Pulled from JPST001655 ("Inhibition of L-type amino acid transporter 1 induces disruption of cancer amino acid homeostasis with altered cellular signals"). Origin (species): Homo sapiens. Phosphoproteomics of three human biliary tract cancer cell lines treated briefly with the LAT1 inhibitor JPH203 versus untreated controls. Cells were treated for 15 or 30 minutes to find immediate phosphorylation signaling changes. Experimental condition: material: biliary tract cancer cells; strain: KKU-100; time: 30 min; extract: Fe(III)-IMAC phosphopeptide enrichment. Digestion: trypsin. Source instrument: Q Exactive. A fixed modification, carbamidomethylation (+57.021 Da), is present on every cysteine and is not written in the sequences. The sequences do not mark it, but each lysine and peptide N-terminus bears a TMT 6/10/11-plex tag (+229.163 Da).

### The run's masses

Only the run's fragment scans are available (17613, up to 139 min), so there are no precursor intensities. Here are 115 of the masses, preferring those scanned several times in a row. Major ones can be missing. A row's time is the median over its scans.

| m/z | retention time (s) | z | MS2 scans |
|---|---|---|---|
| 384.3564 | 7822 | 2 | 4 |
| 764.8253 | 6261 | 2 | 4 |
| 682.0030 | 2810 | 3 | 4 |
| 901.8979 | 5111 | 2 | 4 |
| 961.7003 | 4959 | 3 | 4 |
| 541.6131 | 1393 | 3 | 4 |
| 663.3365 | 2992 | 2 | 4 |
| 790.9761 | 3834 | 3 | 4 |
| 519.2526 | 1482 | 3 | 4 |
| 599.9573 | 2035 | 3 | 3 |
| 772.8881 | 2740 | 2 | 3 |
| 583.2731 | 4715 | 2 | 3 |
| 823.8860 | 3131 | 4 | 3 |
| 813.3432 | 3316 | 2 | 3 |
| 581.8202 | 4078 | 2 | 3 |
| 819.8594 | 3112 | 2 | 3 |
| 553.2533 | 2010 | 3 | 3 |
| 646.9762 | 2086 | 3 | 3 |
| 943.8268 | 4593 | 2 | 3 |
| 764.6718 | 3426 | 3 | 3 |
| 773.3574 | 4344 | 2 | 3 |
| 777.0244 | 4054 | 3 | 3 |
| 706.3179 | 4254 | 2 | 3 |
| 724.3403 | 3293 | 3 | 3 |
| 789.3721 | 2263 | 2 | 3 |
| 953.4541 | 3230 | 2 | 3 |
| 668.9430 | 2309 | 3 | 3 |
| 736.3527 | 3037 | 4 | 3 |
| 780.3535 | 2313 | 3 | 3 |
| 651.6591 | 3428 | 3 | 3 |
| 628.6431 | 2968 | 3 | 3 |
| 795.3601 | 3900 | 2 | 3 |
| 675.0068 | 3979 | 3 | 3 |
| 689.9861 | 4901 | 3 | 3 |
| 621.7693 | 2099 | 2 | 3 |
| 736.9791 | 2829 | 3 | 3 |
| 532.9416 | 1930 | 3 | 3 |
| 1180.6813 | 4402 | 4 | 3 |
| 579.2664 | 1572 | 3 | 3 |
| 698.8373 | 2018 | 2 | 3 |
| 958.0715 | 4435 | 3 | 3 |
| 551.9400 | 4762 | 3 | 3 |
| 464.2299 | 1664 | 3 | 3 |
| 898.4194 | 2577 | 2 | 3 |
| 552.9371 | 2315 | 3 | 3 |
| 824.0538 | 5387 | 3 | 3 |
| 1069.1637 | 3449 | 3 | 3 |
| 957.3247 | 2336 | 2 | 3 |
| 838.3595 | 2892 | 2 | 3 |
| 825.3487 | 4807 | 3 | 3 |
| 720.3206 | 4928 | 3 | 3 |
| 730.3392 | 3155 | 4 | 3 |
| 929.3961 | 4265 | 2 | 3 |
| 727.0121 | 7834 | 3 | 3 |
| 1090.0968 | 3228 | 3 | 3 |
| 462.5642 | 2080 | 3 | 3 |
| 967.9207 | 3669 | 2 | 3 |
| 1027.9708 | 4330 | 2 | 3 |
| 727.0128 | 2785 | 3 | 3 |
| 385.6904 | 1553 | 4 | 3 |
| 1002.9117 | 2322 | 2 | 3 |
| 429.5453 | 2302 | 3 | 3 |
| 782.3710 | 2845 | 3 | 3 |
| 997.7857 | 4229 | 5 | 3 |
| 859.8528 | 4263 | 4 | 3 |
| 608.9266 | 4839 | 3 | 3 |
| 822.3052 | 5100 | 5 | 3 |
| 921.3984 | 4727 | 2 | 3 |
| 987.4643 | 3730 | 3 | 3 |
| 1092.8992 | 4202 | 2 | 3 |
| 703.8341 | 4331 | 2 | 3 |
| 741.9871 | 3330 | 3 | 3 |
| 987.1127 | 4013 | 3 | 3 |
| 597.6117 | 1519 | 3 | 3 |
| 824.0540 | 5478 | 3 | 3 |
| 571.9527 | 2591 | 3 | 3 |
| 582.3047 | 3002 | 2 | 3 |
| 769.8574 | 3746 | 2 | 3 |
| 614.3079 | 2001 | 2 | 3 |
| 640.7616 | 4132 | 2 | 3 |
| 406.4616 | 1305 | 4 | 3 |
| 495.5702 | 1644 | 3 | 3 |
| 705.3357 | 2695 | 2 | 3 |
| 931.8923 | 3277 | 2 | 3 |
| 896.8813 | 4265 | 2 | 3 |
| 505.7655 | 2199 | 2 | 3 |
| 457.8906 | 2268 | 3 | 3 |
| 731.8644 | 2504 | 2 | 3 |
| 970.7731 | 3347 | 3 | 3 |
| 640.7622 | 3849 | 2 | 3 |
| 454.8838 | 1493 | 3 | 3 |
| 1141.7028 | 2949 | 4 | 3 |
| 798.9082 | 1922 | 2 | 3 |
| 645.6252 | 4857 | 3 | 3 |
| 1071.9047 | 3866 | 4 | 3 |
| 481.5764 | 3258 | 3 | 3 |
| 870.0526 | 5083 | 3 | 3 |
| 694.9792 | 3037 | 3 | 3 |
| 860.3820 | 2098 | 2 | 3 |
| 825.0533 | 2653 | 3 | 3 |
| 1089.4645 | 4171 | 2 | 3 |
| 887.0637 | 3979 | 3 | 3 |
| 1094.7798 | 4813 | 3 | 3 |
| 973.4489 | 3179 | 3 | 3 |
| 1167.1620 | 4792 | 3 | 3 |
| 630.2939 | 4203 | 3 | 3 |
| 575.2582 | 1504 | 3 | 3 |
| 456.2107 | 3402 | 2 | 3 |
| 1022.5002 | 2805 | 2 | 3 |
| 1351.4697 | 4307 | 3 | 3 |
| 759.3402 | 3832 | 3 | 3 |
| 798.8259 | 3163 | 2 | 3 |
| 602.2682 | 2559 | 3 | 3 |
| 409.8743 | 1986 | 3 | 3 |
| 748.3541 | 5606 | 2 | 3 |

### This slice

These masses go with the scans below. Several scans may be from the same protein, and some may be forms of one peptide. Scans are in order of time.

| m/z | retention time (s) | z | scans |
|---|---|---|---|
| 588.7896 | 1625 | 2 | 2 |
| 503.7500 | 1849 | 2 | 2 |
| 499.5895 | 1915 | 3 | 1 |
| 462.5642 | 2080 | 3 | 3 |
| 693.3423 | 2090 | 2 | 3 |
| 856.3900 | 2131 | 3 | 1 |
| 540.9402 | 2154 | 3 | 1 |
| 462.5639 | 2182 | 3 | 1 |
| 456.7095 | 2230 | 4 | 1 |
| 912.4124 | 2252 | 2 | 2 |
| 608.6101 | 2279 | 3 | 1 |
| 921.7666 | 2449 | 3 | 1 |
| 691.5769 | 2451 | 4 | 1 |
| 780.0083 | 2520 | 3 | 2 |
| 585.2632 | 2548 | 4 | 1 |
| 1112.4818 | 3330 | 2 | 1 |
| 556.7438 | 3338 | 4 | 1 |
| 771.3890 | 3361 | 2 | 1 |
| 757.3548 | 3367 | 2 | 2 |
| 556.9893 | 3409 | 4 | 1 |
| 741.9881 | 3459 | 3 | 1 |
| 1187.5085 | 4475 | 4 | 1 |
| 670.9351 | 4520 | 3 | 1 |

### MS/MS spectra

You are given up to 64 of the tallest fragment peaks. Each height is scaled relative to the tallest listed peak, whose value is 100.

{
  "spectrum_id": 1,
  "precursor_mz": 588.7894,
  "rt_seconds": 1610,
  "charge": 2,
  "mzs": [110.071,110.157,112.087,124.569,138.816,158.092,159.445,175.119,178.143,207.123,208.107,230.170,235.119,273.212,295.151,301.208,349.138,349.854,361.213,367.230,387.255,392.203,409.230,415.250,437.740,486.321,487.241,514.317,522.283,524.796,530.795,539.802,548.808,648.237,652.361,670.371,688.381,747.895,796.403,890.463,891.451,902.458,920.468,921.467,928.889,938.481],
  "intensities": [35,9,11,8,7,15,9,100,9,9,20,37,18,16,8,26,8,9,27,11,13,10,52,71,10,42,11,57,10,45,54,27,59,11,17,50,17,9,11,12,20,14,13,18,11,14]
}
First choice: ANVSS[Phospho]PHR (0.95); else ANVS[Phospho]SPHR (0.05)
Peak identities, assuming the first:
m/z 175.119: y1 +R
m/z 409.230: y3 +PH
m/z 301.208: b1 +A
m/z 415.250: b2 +N
m/z 514.317: b3 +V
m/z 158.092: y1-NH3
m/z 295.151: y2-NH3
m/z 392.203: y3-NH3
m/z 670.371: b5-H3PO4
m/z 273.212: a1
m/z 387.255: a2
m/z 486.321: a3
m/z 539.802: precursor-H3PO4++
m/z 207.123: int(PH-CO)
m/z 235.119: int(PH)
m/z 110.071: Imm-H
m/z 112.087: Imm-R-NH3
m/z 230.170: whole tag

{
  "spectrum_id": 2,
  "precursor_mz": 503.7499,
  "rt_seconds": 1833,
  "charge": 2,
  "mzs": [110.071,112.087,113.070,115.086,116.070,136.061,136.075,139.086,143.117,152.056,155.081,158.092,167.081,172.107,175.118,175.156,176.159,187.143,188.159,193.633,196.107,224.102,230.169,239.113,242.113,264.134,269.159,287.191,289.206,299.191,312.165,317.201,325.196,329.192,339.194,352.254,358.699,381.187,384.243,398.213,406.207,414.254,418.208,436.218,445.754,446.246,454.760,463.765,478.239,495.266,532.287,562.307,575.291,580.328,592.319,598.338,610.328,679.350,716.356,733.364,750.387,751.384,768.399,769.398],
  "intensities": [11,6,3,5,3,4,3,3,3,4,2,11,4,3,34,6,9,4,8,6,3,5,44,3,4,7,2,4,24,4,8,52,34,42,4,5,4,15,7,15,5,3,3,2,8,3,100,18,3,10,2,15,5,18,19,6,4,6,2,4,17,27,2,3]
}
First choice: SPPS[Phospho]PGR (0.99)
Peak identities:
m/z 175.118: y1 +R
m/z 329.192: y3 +PG
m/z 317.201: b1 +S
m/z 414.254: b2 +P
m/z 158.092: y1-NH3
m/z 312.165: y3-NH3
m/z 398.213: y4-H3PO4
m/z 495.266: y5-H3PO4
m/z 592.319: y6-H3PO4
m/z 580.328: b4-H3PO4
m/z 289.206: a1
m/z 454.760: precursor-H3PO4++
m/z 155.081: int(PG)
m/z 112.087: Imm-R-NH3
m/z 230.169: whole tag

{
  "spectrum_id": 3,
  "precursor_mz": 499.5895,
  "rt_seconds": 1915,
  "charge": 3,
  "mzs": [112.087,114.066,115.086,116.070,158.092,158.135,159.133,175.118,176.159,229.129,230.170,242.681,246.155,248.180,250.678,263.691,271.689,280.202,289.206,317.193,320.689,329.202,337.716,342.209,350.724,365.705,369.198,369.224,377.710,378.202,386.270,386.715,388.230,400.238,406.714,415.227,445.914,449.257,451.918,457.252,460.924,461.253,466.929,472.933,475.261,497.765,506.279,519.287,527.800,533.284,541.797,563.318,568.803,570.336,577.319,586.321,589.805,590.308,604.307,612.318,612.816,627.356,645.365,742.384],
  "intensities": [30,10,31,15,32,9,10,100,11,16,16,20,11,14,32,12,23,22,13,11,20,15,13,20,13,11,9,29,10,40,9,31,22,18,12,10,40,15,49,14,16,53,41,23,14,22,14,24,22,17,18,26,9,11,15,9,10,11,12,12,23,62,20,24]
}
First choice: RRDDGLS[Phospho]AAAR (0.99)
Peak identities:
m/z 175.118: y1 +R
m/z 246.155: y2 +A
m/z 317.193: y3 +A
m/z 388.230: y4 +A
m/z 386.270: b1 +R
m/z 271.689: b2++ +R
m/z 329.202: b3++ +D
m/z 386.715: b4++ +D
m/z 415.227: b5++ +G
m/z 158.092: y1-NH3
m/z 229.129: y2-NH3
m/z 457.252: y5-H3PO4
m/z 570.336: y6-H3PO4
m/z 627.356: y7-H3PO4
m/z 742.384: y8-H3PO4
m/z 320.689: b3-NH3++
m/z 377.710: b4-H2O++
m/z 378.202: b4-NH3++
m/z 406.714: b5-NH3++
m/z 506.279: b7-H3PO4++
m/z 541.797: b8-H3PO4++
m/z 577.319: b9-H3PO4++
m/z 466.929: precursor-H3PO4+++
m/z 112.087: Imm-R-NH3
m/z 230.170: whole tag

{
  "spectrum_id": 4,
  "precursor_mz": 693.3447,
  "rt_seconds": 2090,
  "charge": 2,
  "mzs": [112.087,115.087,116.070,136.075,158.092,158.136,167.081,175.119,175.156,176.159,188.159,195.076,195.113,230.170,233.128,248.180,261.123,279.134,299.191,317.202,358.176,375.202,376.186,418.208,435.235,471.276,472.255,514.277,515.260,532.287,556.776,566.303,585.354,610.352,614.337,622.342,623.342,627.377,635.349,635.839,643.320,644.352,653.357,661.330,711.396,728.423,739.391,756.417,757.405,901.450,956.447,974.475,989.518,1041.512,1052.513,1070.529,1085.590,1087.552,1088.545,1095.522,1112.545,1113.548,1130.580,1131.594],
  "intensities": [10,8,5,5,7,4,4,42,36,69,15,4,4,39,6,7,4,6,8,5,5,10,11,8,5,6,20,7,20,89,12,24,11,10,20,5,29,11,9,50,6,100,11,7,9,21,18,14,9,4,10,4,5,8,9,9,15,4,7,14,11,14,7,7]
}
First choice: S[Phospho]ATREPPYR (0.80); else SAT[Phospho]REPPYR (0.15)
Peak identities, assuming the first:
m/z 175.119: y1 +R
m/z 435.235: y3 +PY
m/z 532.287: y4 +P
m/z 661.330: y5 +E
m/z 989.518: y8 +ATR
m/z 158.092: y1-NH3
m/z 418.208: y3-NH3
m/z 514.277: y4-H2O
m/z 515.260: y4-NH3
m/z 643.320: y5-H2O
m/z 901.450: y7-NH3
m/z 471.276: b3-H3PO4
m/z 627.377: b4-H3PO4
m/z 756.417: b5-H3PO4
m/z 644.352: precursor-H3PO4++
m/z 358.176: int(PPY)
m/z 112.087: Imm-R-NH3
m/z 136.075: Imm-Y
m/z 230.170: whole tag

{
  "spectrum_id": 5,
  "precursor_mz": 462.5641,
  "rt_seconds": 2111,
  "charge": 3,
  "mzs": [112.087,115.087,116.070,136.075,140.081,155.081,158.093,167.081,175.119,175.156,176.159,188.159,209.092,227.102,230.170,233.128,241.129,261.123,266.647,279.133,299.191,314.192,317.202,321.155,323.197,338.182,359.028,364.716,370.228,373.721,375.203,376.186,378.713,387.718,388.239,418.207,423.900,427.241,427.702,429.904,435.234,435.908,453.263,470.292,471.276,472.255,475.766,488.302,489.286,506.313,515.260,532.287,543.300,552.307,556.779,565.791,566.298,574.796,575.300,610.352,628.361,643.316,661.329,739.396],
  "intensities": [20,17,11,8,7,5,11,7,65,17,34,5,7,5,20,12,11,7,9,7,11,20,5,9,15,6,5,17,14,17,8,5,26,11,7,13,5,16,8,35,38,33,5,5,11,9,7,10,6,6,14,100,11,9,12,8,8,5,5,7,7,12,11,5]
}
First choice: SAT[Phospho]REPPYR (0.90); else S[Phospho]ATREPPYR (0.05)
Peak identities, assuming the first:
m/z 175.119: y1 +R
m/z 338.182: y2 +Y
m/z 435.234: y3 +P
m/z 532.287: y4 +P
m/z 266.647: y4++
m/z 661.329: y5 +E
m/z 317.202: b1 +S
m/z 388.239: b2 +A
m/z 427.702: b5++ +T[Phospho]RE
m/z 158.093: y1-NH3
m/z 321.155: y2-NH3
m/z 418.207: y3-NH3
m/z 515.260: y4-NH3
m/z 643.316: y5-H2O
m/z 370.228: b2-H2O
m/z 471.276: b3-H3PO4
m/z 314.192: b4-H3PO4++
m/z 378.713: b5-H3PO4++
m/z 427.241: b6-H3PO4++
m/z 475.766: b7-H3PO4++
m/z 429.904: precursor-H3PO4+++
m/z 209.092: int(EP-H2O)
m/z 227.102: int(EP)
m/z 233.128: int(PY-CO)
m/z 261.123: int(PY)
m/z 112.087: Imm-R-NH3
m/z 136.075: Imm-Y
m/z 230.170: whole tag

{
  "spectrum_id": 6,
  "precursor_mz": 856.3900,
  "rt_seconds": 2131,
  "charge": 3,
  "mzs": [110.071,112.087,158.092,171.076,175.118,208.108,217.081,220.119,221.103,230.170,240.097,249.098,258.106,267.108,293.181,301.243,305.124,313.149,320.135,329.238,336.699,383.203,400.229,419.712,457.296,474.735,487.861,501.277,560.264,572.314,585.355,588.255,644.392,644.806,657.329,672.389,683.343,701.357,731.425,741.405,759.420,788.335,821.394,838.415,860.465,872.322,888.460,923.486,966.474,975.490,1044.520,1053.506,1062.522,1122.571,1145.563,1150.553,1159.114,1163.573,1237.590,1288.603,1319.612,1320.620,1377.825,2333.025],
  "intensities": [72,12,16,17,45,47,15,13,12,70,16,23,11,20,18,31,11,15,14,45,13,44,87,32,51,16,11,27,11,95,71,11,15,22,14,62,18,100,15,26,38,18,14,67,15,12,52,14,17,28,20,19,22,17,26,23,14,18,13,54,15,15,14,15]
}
First choice: VQQSSESSTS[Phospho]SPSQHEATPGAR (0.65); else VQQSSESSTSS[Phospho]PSQHEATPGAR (0.30)
Peak identities, assuming the first:
m/z 175.118: y1 +R
m/z 400.229: y4 +PGA
m/z 501.277: y5 +T
m/z 572.314: y6 +A
m/z 701.357: y7 +E
m/z 838.415: y8 +H
m/z 419.712: y8++
m/z 966.474: y9 +Q
m/z 1053.506: y10 +S
m/z 1150.553: y11 +P
m/z 1237.590: y12 +S
m/z 329.238: b1 +V
m/z 457.296: b2 +Q
m/z 585.355: b3 +Q
m/z 672.389: b4 +S
m/z 759.420: b5 +S
m/z 888.460: b6 +E
m/z 975.490: b7 +S
m/z 1062.522: b8 +S
m/z 1163.573: b9 +T
m/z 158.092: y1-NH3
m/z 383.203: y4-NH3
m/z 683.343: y7-H2O
m/z 821.394: y8-NH3
m/z 474.735: y9-H2O++
m/z 741.405: b5-H2O
m/z 1044.520: b8-H2O
m/z 1145.563: b9-H2O
m/z 301.243: a1
m/z 644.392: a4
m/z 731.425: a5
m/z 860.465: a6
m/z 217.081: int(SE)
m/z 249.098: int(HE-H2O)
m/z 267.108: int(HE)
m/z 313.149: int(PSQ)
m/z 110.071: Imm-H
m/z 112.087: Imm-R-NH3
m/z 230.170: whole tag

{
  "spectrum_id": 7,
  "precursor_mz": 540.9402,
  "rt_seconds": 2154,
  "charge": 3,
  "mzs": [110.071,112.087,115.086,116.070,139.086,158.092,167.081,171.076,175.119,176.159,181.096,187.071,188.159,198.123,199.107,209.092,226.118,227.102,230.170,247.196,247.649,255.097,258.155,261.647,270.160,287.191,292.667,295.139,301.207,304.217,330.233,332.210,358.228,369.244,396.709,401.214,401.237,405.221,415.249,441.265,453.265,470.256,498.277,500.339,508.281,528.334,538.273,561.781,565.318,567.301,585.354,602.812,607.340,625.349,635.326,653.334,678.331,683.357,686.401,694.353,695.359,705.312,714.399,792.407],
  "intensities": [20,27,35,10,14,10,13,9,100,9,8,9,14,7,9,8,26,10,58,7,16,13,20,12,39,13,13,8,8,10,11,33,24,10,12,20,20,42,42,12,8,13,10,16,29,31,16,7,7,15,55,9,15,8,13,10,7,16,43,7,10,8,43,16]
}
First choice: QGIGEPQS[Phospho]PSRR (0.98)
Peak identities:
m/z 175.119: y1 +R
m/z 258.155: y4++ +PSR
m/z 358.228: b1 +Q
m/z 415.249: b2 +G
m/z 528.334: b3 +I
m/z 585.354: b4 +G
m/z 714.399: b5 +E
m/z 158.092: y1-NH3
m/z 498.277: y4-NH3
m/z 292.667: y5-H3PO4++
m/z 405.221: y7-H3PO4++
m/z 330.233: a1
m/z 500.339: a3
m/z 686.401: a5
m/z 508.281: precursor-H3PO4+++
m/z 112.087: Imm-R-NH3
m/z 230.170: whole tag

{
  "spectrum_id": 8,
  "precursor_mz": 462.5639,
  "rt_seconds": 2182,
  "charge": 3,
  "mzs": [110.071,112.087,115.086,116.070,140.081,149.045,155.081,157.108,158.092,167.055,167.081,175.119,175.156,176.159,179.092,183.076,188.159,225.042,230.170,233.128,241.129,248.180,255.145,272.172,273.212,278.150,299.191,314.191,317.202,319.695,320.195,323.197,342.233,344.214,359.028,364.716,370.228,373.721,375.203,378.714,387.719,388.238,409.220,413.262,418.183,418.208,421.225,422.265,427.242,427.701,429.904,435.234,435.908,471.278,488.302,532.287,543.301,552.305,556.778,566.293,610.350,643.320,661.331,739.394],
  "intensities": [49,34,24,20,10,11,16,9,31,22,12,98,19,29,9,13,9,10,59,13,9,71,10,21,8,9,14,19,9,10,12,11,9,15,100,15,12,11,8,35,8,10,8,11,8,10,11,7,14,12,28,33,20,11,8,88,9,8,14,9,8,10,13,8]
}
The same precursor as scan 5. Shared peaks include that scan's b1, b2, b5++, y1, y3, y4 and y5.
First choice: SAT[Phospho]REPPYR (0.95)
Peak identities:
m/z 175.119: y1 +R
m/z 435.234: y3 +PY
m/z 532.287: y4 +P
m/z 661.331: y5 +E
m/z 409.220: y6++ +R
m/z 317.202: b1 +S
m/z 388.238: b2 +A
m/z 427.701: b5++ +T[Phospho]RE
m/z 157.108: y1-H2O
m/z 158.092: y1-NH3
m/z 418.208: y3-NH3
m/z 643.320: y5-H2O
m/z 370.228: b2-H2O
m/z 471.278: b3-H3PO4
m/z 314.191: b4-H3PO4++
m/z 378.714: b5-H3PO4++
m/z 427.242: b6-H3PO4++
m/z 429.904: precursor-H3PO4+++
m/z 112.087: Imm-R-NH3
m/z 230.170: whole tag

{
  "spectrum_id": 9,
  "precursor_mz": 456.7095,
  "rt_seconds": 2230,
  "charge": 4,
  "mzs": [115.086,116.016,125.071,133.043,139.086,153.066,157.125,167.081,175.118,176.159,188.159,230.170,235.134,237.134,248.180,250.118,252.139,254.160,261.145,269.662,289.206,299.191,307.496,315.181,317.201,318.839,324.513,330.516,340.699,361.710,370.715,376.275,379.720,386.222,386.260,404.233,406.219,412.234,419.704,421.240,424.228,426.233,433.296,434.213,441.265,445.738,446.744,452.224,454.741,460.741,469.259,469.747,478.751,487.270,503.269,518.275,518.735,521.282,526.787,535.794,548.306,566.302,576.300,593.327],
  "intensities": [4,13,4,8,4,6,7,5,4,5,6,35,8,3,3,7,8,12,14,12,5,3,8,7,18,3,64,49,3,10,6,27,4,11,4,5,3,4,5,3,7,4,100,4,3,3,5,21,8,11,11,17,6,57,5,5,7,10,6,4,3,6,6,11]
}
First choice: SST[Phospho]PRES[Phospho]PCGK (0.95)
Peak identities:
m/z 376.275: y1 +K
m/z 433.296: y2 +G
m/z 593.327: y3 +C
m/z 317.201: b1 +S
m/z 404.233: b2 +S
m/z 419.704: b5++ +T[Phospho]PR
m/z 576.300: y3-NH3
m/z 386.222: b2-H2O
m/z 487.270: b3-H3PO4
m/z 370.715: b5-H3PO4++
m/z 518.735: b7-H3PO4++
m/z 289.206: a1
m/z 133.043: Imm-C(cam)
m/z 230.170: whole tag

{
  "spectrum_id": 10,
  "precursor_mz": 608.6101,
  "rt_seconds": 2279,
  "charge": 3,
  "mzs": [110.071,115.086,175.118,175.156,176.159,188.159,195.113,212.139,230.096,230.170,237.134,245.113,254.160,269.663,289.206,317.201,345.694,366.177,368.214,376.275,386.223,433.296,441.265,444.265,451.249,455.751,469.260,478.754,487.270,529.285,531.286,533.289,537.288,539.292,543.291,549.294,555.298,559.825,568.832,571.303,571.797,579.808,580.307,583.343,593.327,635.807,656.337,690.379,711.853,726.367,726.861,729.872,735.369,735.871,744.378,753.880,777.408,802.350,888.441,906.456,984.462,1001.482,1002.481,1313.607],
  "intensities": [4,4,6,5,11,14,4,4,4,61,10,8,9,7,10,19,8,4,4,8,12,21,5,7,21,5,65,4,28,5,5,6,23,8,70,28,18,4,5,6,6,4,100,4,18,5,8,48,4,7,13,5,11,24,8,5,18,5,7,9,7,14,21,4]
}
First choice: SS[Phospho]T[Phospho]PRESPCGK (0.40); else SST[Phospho]PRES[Phospho]PCGK (0.40); else SS[Phospho]TPRES[Phospho]PCGK (0.15)
Peak identities, assuming the first:
m/z 376.275: y1 +K
m/z 433.296: y2 +G
m/z 593.327: y3 +C
m/z 690.379: y4 +P
m/z 345.694: y4++
m/z 777.408: y5 +S
m/z 906.456: y6 +E
m/z 580.307: y8++ +PR
m/z 317.201: b1 +S
m/z 888.441: y6-H2O
m/z 571.303: y8-H2O++
m/z 571.797: y8-NH3++
m/z 386.223: b2-H3PO4
m/z 289.206: a1
m/z 230.170: whole tag

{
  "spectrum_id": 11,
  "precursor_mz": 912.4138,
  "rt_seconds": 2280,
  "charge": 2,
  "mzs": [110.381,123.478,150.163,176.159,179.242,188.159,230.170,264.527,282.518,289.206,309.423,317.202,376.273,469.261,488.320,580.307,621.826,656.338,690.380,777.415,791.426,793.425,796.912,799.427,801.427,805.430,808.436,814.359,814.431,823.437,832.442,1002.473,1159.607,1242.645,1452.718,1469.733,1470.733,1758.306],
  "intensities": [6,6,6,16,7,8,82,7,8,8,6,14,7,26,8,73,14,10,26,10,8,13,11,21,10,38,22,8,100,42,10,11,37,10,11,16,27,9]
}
First choice: SS[Phospho]T[Phospho]PRESPCGK (0.95)
Peak identities:
m/z 376.273: y1 +K
m/z 690.380: y4 +PCG
m/z 777.415: y5 +S
m/z 1159.607: y8 +PRE
m/z 580.307: y8++
m/z 317.202: b1 +S
m/z 1242.645: y9-H3PO4
m/z 621.826: y9-H3PO4++
m/z 289.206: a1
m/z 230.170: whole tag

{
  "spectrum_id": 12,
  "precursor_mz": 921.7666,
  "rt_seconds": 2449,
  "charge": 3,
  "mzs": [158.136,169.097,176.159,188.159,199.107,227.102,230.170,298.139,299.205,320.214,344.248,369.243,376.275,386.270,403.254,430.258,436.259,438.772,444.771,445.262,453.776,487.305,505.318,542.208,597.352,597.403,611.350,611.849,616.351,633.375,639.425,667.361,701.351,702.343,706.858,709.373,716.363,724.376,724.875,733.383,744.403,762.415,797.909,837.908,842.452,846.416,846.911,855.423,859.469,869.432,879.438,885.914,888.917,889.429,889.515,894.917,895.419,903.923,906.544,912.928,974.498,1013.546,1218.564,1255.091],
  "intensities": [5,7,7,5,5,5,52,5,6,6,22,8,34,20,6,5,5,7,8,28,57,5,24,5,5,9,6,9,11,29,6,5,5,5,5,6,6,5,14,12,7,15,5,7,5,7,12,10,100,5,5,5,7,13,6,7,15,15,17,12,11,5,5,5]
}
First choice: RPRPST[Phospho]PAEEDEDDPEQEK (0.60); else RPRPS[Phospho]TPAEEDEDDPEQEK (0.35)
Peak identities, assuming the first:
m/z 376.275: y1 +K
m/z 505.318: y2 +E
m/z 633.375: y3 +Q
m/z 762.415: y4 +E
m/z 859.469: y5 +P
m/z 974.498: y6 +D
m/z 1218.564: y8 +ED
m/z 386.270: b1 +R
m/z 639.425: b3 +PR
m/z 320.214: b3++
m/z 487.305: y2-H2O
m/z 616.351: y3-NH3
m/z 744.403: y4-H2O
m/z 842.452: y5-NH3
m/z 403.254: b5-H2O++
m/z 906.544: b6-H3PO4
m/z 453.776: b6-H3PO4++
m/z 724.376: b11-H3PO4++
m/z 846.416: b13-H3PO4++
m/z 903.923: b14-H3PO4++
m/z 169.097: int(PA)
m/z 199.107: int(PE-CO)
m/z 227.102: int(PE)
m/z 298.139: int(PAE)
m/z 542.208: int(PAEED)
m/z 230.170: whole tag
m/z 846.911: b13-H3PO4++ iso1

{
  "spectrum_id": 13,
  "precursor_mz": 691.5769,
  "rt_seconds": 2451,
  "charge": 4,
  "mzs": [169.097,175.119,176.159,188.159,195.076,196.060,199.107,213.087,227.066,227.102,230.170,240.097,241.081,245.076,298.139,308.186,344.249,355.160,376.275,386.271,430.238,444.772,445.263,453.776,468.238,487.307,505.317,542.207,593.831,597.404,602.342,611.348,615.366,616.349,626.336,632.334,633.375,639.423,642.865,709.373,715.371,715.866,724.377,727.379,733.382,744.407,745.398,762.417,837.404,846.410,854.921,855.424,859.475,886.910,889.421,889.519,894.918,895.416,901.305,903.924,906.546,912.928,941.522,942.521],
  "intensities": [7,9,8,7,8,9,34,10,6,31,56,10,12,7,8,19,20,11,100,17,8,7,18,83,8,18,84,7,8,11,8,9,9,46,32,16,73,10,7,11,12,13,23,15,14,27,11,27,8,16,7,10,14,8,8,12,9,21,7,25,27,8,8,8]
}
First choice: RPRPST[Phospho]PAEEDEDDPEQEK (0.80); else RPRPS[Phospho]TPAEEDEDDPEQEK (0.20)
Peak identities, assuming the first:
m/z 376.275: y1 +K
m/z 505.317: y2 +E
m/z 633.375: y3 +Q
m/z 762.417: y4 +E
m/z 859.475: y5 +P
m/z 430.238: y5++
m/z 386.271: b1 +R
m/z 639.423: b3 +PR
m/z 487.307: y2-H2O
m/z 615.366: y3-H2O
m/z 616.349: y3-NH3
m/z 308.186: y3-H2O++
m/z 744.407: y4-H2O
m/z 745.398: y4-NH3
m/z 906.546: b6-H3PO4
m/z 453.776: b6-H3PO4++
m/z 602.342: b9-H3PO4++
m/z 724.377: b11-H3PO4++
m/z 846.410: b13-H3PO4++
m/z 903.924: b14-H3PO4++
m/z 169.097: int(PA)
m/z 199.107: int(PE-CO)
m/z 213.087: int(DP)
m/z 227.066: int(ED-H2O)
m/z 227.102: int(PE)
m/z 245.076: int(ED)
m/z 298.139: int(PAE)
m/z 355.160: int(PEQ)
m/z 542.207: int(PAEED)
m/z 230.170: whole tag

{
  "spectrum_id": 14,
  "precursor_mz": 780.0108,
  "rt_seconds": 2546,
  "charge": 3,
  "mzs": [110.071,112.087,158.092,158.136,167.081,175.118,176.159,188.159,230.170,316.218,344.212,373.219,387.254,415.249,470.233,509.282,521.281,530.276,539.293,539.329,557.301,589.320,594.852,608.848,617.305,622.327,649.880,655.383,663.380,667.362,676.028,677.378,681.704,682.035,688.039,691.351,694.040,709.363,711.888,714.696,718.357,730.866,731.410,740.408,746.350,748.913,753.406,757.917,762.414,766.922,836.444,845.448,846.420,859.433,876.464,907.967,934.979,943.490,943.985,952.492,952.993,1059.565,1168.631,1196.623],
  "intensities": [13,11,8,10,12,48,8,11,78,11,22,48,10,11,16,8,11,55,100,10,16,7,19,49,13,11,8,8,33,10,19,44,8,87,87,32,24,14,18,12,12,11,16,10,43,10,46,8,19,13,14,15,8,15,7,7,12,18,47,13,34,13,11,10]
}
First choice: NADSEIKHS[Phospho]T[Phospho]PS[Phospho]PTR (0.98)
Peak identities:
m/z 175.118: y1 +R
m/z 373.219: y3 +PT
m/z 344.212: b1 +N
m/z 415.249: b2 +A
m/z 530.276: b3 +D
m/z 617.305: b4 +S
m/z 746.350: b5 +E
m/z 859.433: b6 +I
m/z 608.848: b7++ +K
m/z 677.378: b8++ +H
m/z 158.092: y1-NH3
m/z 539.293: y5-H3PO4
m/z 711.888: b9-H3PO4++
m/z 316.218: a1
m/z 387.254: a2
m/z 718.357: a5
m/z 110.071: Imm-H
m/z 112.087: Imm-R-NH3
m/z 230.170: whole tag

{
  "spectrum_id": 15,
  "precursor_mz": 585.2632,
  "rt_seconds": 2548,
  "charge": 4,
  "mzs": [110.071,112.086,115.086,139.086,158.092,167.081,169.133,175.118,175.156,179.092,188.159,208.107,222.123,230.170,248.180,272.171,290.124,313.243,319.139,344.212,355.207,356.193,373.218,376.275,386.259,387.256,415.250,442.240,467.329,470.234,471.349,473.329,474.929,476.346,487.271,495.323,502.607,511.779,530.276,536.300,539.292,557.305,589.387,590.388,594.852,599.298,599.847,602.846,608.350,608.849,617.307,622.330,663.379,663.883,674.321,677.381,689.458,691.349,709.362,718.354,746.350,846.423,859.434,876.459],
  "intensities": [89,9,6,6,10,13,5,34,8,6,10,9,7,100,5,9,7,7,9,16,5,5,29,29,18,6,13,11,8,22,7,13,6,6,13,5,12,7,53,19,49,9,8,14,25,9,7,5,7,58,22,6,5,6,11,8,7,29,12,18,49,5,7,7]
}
Same neutral mass as scan 14, in a different charge state and at about the same time. Shared peaks include scan 14's b3, b4, b5, b6, b7++, b8++, y1 and y3.
First choice: NADSEIKHS[Phospho]T[Phospho]PS[Phospho]PTR (0.98)
Peak identities:
m/z 175.118: y1 +R
m/z 373.218: y3 +PT
m/z 319.139: y5++ +PS[Phospho]
m/z 344.212: b1 +N
m/z 415.250: b2 +A
m/z 530.276: b3 +D
m/z 617.307: b4 +S
m/z 746.350: b5 +E
m/z 859.434: b6 +I
m/z 608.849: b7++ +K
m/z 677.381: b8++ +H
m/z 158.092: y1-NH3
m/z 355.207: y3-H2O
m/z 356.193: y3-NH3
m/z 442.240: y4-H3PO4
m/z 539.292: y5-H3PO4
m/z 599.298: b4-H2O
m/z 599.847: b7-H2O++
m/z 387.256: a2
m/z 718.354: a5
m/z 467.329: int(KH-CO)
m/z 471.349: int(IK)
m/z 495.323: int(KH)
m/z 110.071: Imm-H
m/z 112.086: Imm-R-NH3
m/z 230.170: whole tag

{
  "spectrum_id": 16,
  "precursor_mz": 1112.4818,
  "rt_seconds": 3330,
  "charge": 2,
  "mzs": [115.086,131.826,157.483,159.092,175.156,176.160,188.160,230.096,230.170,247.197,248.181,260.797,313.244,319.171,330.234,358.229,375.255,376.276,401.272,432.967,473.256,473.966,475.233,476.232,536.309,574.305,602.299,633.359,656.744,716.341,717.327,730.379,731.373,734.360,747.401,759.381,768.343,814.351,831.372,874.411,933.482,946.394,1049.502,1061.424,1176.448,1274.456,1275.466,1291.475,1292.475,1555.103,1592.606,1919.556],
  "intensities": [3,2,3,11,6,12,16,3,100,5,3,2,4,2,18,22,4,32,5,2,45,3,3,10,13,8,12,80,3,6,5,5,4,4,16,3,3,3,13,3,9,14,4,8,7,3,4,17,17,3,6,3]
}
First choice: QDENDDDDDWNPCK (0.99)
Peak identities:
m/z 376.276: y1 +K
m/z 536.309: y2 +C
m/z 633.359: y3 +P
m/z 747.401: y4 +N
m/z 933.482: y5 +W
m/z 358.229: b1 +Q
m/z 473.256: b2 +D
m/z 602.299: b3 +E
m/z 716.341: b4 +N
m/z 831.372: b5 +D
m/z 946.394: b6 +D
m/z 1061.424: b7 +D
m/z 1176.448: b8 +D
m/z 1291.475: b9 +D
m/z 730.379: y4-NH3
m/z 1274.456: b9-NH3
m/z 330.234: a1
m/z 574.305: a3
m/z 159.092: Imm-W
m/z 230.170: whole tag
m/z 1275.466: b9-NH3 iso1
m/z 1292.475: b9 iso1

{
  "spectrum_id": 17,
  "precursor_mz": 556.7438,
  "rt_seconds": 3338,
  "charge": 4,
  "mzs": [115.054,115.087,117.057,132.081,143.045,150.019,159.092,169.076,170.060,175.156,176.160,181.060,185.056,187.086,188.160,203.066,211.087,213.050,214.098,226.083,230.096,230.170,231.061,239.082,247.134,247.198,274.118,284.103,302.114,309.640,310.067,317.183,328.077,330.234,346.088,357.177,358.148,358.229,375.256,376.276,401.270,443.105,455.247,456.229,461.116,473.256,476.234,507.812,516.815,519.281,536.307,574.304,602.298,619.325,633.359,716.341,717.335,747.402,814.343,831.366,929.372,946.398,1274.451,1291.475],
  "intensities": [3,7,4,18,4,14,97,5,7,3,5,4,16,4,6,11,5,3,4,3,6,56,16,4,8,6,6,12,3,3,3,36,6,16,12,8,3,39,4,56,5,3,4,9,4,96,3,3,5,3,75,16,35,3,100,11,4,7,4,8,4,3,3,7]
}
The same neutral mass as scan 16, at another charge and at about the same time. Shared peaks include that scan's b4, b5, b6, b9, y1, y2, y3 and y4.
First choice: QDENDDDDDWNPCK (0.99)
Peak identities:
m/z 376.276: y1 +K
m/z 536.307: y2 +C
m/z 633.359: y3 +P
m/z 317.183: y3++
m/z 747.402: y4 +N
m/z 358.229: b1 +Q
m/z 473.256: b2 +D
m/z 602.298: b3 +E
m/z 716.341: b4 +N
m/z 831.366: b5 +D
m/z 946.398: b6 +D
m/z 1291.475: b9 +DDD
m/z 519.281: y2-NH3
m/z 455.247: b2-H2O
m/z 456.229: b2-NH3
m/z 814.343: b5-NH3
m/z 929.372: b6-NH3
m/z 1274.451: b9-NH3
m/z 330.234: a1
m/z 574.304: a3
m/z 203.066: int(DD-CO)
m/z 231.061: int(DD)
m/z 274.118: int(DW-CO)
m/z 302.114: int(DW)
m/z 346.088: int(DDD)
m/z 461.116: int(DDDD)
m/z 159.092: Imm-W
m/z 230.170: whole tag

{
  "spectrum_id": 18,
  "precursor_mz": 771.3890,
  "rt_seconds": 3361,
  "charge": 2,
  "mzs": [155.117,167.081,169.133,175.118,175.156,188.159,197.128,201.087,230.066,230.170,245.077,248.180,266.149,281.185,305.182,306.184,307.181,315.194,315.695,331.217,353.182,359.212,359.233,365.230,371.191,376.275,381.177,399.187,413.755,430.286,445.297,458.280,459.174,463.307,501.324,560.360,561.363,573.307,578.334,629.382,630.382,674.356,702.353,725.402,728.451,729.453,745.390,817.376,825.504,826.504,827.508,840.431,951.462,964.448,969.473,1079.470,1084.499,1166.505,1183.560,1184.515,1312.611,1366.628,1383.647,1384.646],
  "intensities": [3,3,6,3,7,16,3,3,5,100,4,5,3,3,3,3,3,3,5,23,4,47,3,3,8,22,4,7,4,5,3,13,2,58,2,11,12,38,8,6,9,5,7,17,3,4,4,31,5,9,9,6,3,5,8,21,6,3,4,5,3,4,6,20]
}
First choice: EVDEDFDSK (0.99)
Peak identities:
m/z 376.275: y1 +K
m/z 463.307: y2 +S
m/z 578.334: y3 +D
m/z 725.402: y4 +F
m/z 840.431: y5 +D
m/z 969.473: y6 +E
m/z 1084.499: y7 +D
m/z 1183.560: y8 +V
m/z 359.212: b1 +E
m/z 458.280: b2 +V
m/z 573.307: b3 +D
m/z 702.353: b4 +E
m/z 817.376: b5 +D
m/z 964.448: b6 +F
m/z 1079.470: b7 +D
m/z 1166.505: b8 +S
m/z 445.297: y2-H2O
m/z 951.462: y6-H2O
m/z 331.217: a1
m/z 430.286: a2
m/z 674.356: a4
m/z 245.077: int(DE)
m/z 459.174: int(VDED)
m/z 230.170: whole tag

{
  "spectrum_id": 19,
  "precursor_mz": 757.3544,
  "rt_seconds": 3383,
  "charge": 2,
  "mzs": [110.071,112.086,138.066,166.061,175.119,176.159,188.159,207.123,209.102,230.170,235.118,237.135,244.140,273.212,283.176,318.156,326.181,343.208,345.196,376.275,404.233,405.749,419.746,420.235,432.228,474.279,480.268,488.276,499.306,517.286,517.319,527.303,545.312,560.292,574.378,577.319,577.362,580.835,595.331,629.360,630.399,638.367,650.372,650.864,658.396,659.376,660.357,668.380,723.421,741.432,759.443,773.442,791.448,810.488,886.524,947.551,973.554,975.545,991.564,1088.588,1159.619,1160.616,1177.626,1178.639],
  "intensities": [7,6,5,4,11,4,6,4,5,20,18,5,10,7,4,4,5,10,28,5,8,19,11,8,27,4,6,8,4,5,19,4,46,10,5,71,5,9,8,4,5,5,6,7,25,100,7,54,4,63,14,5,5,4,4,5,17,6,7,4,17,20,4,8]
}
First choice: DSLIT[Phospho]PHVS[Phospho]R (0.99)
Peak identities:
m/z 175.119: y1 +R
m/z 345.196: b1 +D
m/z 432.228: b2 +S
m/z 545.312: b3 +L
m/z 658.396: b4 +I
m/z 244.140: y2-H3PO4
m/z 343.208: y3-H3PO4
m/z 480.268: y4-H3PO4
m/z 577.319: y5-H3PO4
m/z 527.303: b3-H2O
m/z 741.432: b5-H3PO4
m/z 975.545: b7-H3PO4
m/z 488.276: b7-H3PO4++
m/z 404.233: a2
m/z 517.319: a3
m/z 630.399: a4
m/z 207.123: int(PH-CO)
m/z 235.118: int(PH)
m/z 237.135: int(HV)
m/z 110.071: Imm-H
m/z 112.086: Imm-R-NH3
m/z 230.170: whole tag

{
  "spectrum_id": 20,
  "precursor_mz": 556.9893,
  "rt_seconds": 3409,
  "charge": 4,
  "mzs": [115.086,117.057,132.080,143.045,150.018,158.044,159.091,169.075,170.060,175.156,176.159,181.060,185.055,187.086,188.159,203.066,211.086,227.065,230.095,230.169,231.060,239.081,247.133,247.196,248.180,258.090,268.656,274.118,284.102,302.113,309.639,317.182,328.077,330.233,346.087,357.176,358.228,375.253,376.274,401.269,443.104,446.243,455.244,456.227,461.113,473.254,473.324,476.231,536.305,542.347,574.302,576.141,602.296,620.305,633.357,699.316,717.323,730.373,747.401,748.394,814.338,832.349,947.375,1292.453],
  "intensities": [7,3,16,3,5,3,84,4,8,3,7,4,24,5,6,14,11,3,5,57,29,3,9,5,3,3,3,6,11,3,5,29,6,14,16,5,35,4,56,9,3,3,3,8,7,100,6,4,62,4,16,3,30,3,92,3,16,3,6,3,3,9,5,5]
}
Compared with scan 16, this peptide measures about 0.98 Da heavier. Recurring here: scan 16's b1, b2, b3, y1, y2, y3 and y4. Moved by the same mass: that scan's b4 to 717.323, b5 to 832.349, b6 to 947.375, b9 to 1292.453.
First choice: QDEN[Deamidated]DDDDDWNPCK (0.99)
Peak identities:
m/z 376.274: y1 +K
m/z 536.305: y2 +C
m/z 268.656: y2++
m/z 633.357: y3 +P
m/z 317.182: y3++
m/z 747.401: y4 +N
m/z 358.228: b1 +Q
m/z 473.254: b2 +D
m/z 602.296: b3 +E
m/z 717.323: b4 +N[Deamidated]
m/z 832.349: b5 +D
m/z 947.375: b6 +D
m/z 1292.453: b9 +DDD
m/z 730.373: y4-NH3
m/z 455.244: b2-H2O
m/z 456.227: b2-NH3
m/z 699.316: b4-H2O
m/z 814.338: b5-H2O
m/z 330.233: a1
m/z 574.302: a3
m/z 203.066: int(N[Deamidated]D-CO)
m/z 230.095: int(PC-CO)
m/z 231.060: int(N[Deamidated]D)
m/z 258.090: int(PC)
m/z 274.118: int(DW-CO)
m/z 302.113: int(DW)
m/z 346.087: int(N[Deamidated]DD)
m/z 461.113: int(N[Deamidated]DDD)
m/z 159.091: Imm-W
m/z 230.169: whole tag

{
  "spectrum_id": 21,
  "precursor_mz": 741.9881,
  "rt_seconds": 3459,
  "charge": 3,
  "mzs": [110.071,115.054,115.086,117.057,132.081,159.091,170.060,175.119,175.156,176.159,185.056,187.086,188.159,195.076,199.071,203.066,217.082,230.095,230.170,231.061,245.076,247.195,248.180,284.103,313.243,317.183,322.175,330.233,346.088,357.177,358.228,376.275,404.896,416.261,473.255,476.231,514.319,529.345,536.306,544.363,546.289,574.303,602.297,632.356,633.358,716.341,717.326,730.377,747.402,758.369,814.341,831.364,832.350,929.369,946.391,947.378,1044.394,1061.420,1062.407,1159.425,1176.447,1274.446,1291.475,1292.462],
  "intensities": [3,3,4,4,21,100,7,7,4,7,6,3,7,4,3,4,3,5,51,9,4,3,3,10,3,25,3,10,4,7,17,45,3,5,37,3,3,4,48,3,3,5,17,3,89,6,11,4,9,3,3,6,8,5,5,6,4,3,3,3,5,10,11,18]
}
Same neutral mass as scan 17, at another charge, but 2 min later. Recurring here: that scan's b5, b6, b9, y1, y2, y3, y3++ and y4.
First choice: QDENDDDDDWNPCK (0.99)
Peak identities:
m/z 376.275: y1 +K
m/z 536.306: y2 +C
m/z 633.358: y3 +P
m/z 317.183: y3++
m/z 747.402: y4 +N
m/z 358.228: b1 +Q
m/z 473.255: b2 +D
m/z 602.297: b3 +E
m/z 716.341: b4 +N
m/z 831.364: b5 +D
m/z 946.391: b6 +D
m/z 1061.420: b7 +D
m/z 1176.447: b8 +D
m/z 1291.475: b9 +D
m/z 730.377: y4-NH3
m/z 814.341: b5-NH3
m/z 929.369: b6-NH3
m/z 1044.394: b7-NH3
m/z 1159.425: b8-NH3
m/z 1274.446: b9-NH3
m/z 330.233: a1
m/z 574.303: a3
m/z 203.066: int(DD-CO)
m/z 217.082: int(DE-CO)
m/z 231.061: int(DD)
m/z 245.076: int(DE)
m/z 346.088: int(DDD)
m/z 159.091: Imm-W
m/z 230.170: whole tag

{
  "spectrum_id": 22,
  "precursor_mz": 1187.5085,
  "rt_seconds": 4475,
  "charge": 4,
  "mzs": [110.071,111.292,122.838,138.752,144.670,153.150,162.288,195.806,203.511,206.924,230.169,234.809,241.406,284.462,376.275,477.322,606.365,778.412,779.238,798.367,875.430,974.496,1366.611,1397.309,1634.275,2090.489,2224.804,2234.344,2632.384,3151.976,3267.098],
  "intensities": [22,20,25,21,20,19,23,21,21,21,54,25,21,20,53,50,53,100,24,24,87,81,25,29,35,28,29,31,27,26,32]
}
First choice: VESSENVPS[Phospho]PTHPPVVINAADDDEDDDDQFS[Phospho]EEGDETK (0.40); else VESSENVPS[Phospho]PT[Phospho]HPPVVINAADDDEDDDDQFSEEGDETK (0.15)
Peak identities, assuming the first:
m/z 376.275: y1 +K
m/z 477.322: y2 +T
m/z 606.365: y3 +E
m/z 778.412: y5 +GD
m/z 875.430: b6
m/z 974.496: b7 +V
m/z 110.071: Imm-H
m/z 230.169: whole tag

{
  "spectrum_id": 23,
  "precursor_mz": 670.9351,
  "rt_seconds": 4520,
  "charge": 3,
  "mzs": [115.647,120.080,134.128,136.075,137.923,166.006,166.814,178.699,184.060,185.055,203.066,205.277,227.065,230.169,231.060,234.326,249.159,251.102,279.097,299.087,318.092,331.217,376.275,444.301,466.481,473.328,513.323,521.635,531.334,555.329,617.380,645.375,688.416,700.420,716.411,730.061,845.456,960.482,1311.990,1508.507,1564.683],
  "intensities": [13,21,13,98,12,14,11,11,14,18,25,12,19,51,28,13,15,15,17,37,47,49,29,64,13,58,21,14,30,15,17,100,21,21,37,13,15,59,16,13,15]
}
First choice: TLSNAEDYLDDEDS[Phospho]D (0.95)
Peak identities:
m/z 331.217: b1 +T
m/z 444.301: b2 +L
m/z 531.334: b3 +S
m/z 645.375: b4 +N
m/z 716.411: b5 +A
m/z 845.456: b6 +E
m/z 960.482: b7 +D
m/z 203.066: y2-H3PO4
m/z 318.092: y3-H3PO4
m/z 513.323: b3-H2O
m/z 617.380: a4
m/z 688.416: a5
m/z 231.060: int(DD)
m/z 251.102: int(DY-CO)
m/z 279.097: int(DY)
m/z 136.075: Imm-Y
m/z 230.169: whole tag

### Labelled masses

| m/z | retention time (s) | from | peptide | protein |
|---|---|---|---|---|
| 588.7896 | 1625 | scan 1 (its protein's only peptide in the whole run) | ANVSS[Phospho]PHR (site uncertain) | PSMF1 (rests on one peptide) |
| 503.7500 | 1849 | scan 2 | SPPS[Phospho]PGR | LMNB2 (or a close relative) |
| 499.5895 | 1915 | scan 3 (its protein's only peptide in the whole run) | RRDDGLS[Phospho]AAAR | SERF2 (rests on one peptide) |
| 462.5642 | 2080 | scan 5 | SAT[Phospho]REPPYR (site uncertain) | MATR3 |
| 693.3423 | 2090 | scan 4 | S[Phospho]ATREPPYR (site uncertain) | MATR3 |
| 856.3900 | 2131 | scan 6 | VQQSSESSTS[Phospho]SPSQHEATPGAR (site uncertain) | ZC3H11A (or a close relative) |
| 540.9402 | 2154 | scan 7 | QGIGEPQS[Phospho]PSRR | EFHD2 |
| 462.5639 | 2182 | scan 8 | SAT[Phospho]REPPYR | MATR3 |
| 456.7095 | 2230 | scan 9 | SST[Phospho]PRES[Phospho]PCGK | RANBP2 (or a close relative) |
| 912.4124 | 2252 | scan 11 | SS[Phospho]T[Phospho]PRESPCGK | RANBP2 (or a close relative) |
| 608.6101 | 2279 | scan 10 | SS[Phospho]T[Phospho]PRESPCGK (site uncertain) | RANBP2 (or a close relative) |
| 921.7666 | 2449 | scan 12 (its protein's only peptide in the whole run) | RPRPST[Phospho]PAEEDEDDPEQEK (site uncertain) | SETD1A (rests on one peptide) |
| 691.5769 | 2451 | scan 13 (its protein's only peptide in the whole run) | RPRPST[Phospho]PAEEDEDDPEQEK (site uncertain) | SETD1A (rests on one peptide) |
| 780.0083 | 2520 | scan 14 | NADSEIKHS[Phospho]T[Phospho]PS[Phospho]PTR | RANBP2 |
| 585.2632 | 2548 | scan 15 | NADSEIKHS[Phospho]T[Phospho]PS[Phospho]PTR | RANBP2 |
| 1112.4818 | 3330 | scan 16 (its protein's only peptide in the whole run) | QDENDDDDDWNPCK | KPNB1 (rests on one peptide) |
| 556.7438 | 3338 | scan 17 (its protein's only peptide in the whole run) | QDENDDDDDWNPCK | KPNB1 (rests on one peptide) |
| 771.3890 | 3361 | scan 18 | EVDEDFDSK | EFHD2 |
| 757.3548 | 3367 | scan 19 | DSLIT[Phospho]PHVS[Phospho]R | RANBP2 (or a close relative) |
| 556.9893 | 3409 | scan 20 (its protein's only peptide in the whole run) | QDEN[Deamidated]DDDDDWNPCK | KPNB1 (rests on one peptide) |
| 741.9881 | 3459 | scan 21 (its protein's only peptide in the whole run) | QDENDDDDDWNPCK | KPNB1 (rests on one peptide) |
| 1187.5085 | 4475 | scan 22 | VESSENVPS[Phospho]PTHPPVVINAADDDEDDDDQFS[Phospho]EEGDETK (only a guess) | ZC3H11A, if the peptide is right |
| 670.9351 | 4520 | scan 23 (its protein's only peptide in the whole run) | TLSNAEDYLDDEDS[Phospho]D | OSTF1 (rests on one peptide) |

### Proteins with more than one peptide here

- Scans 7 and 18: 2 peptides of EF-hand domain-containing protein D2 (EFHD2, Q96C19). These scans cover residues 67-78 and 139-147 of its 240 residues.
- Scans 9, 10, 11, 14, 15 and 19: 3 peptides of E3 SUMO-protein ligase RanBP2 (RANBP2, P49792). These scans cover residues 770-784 and 2446-2466 of its 3224 residues. 2 of the peptides could also come from a close relative.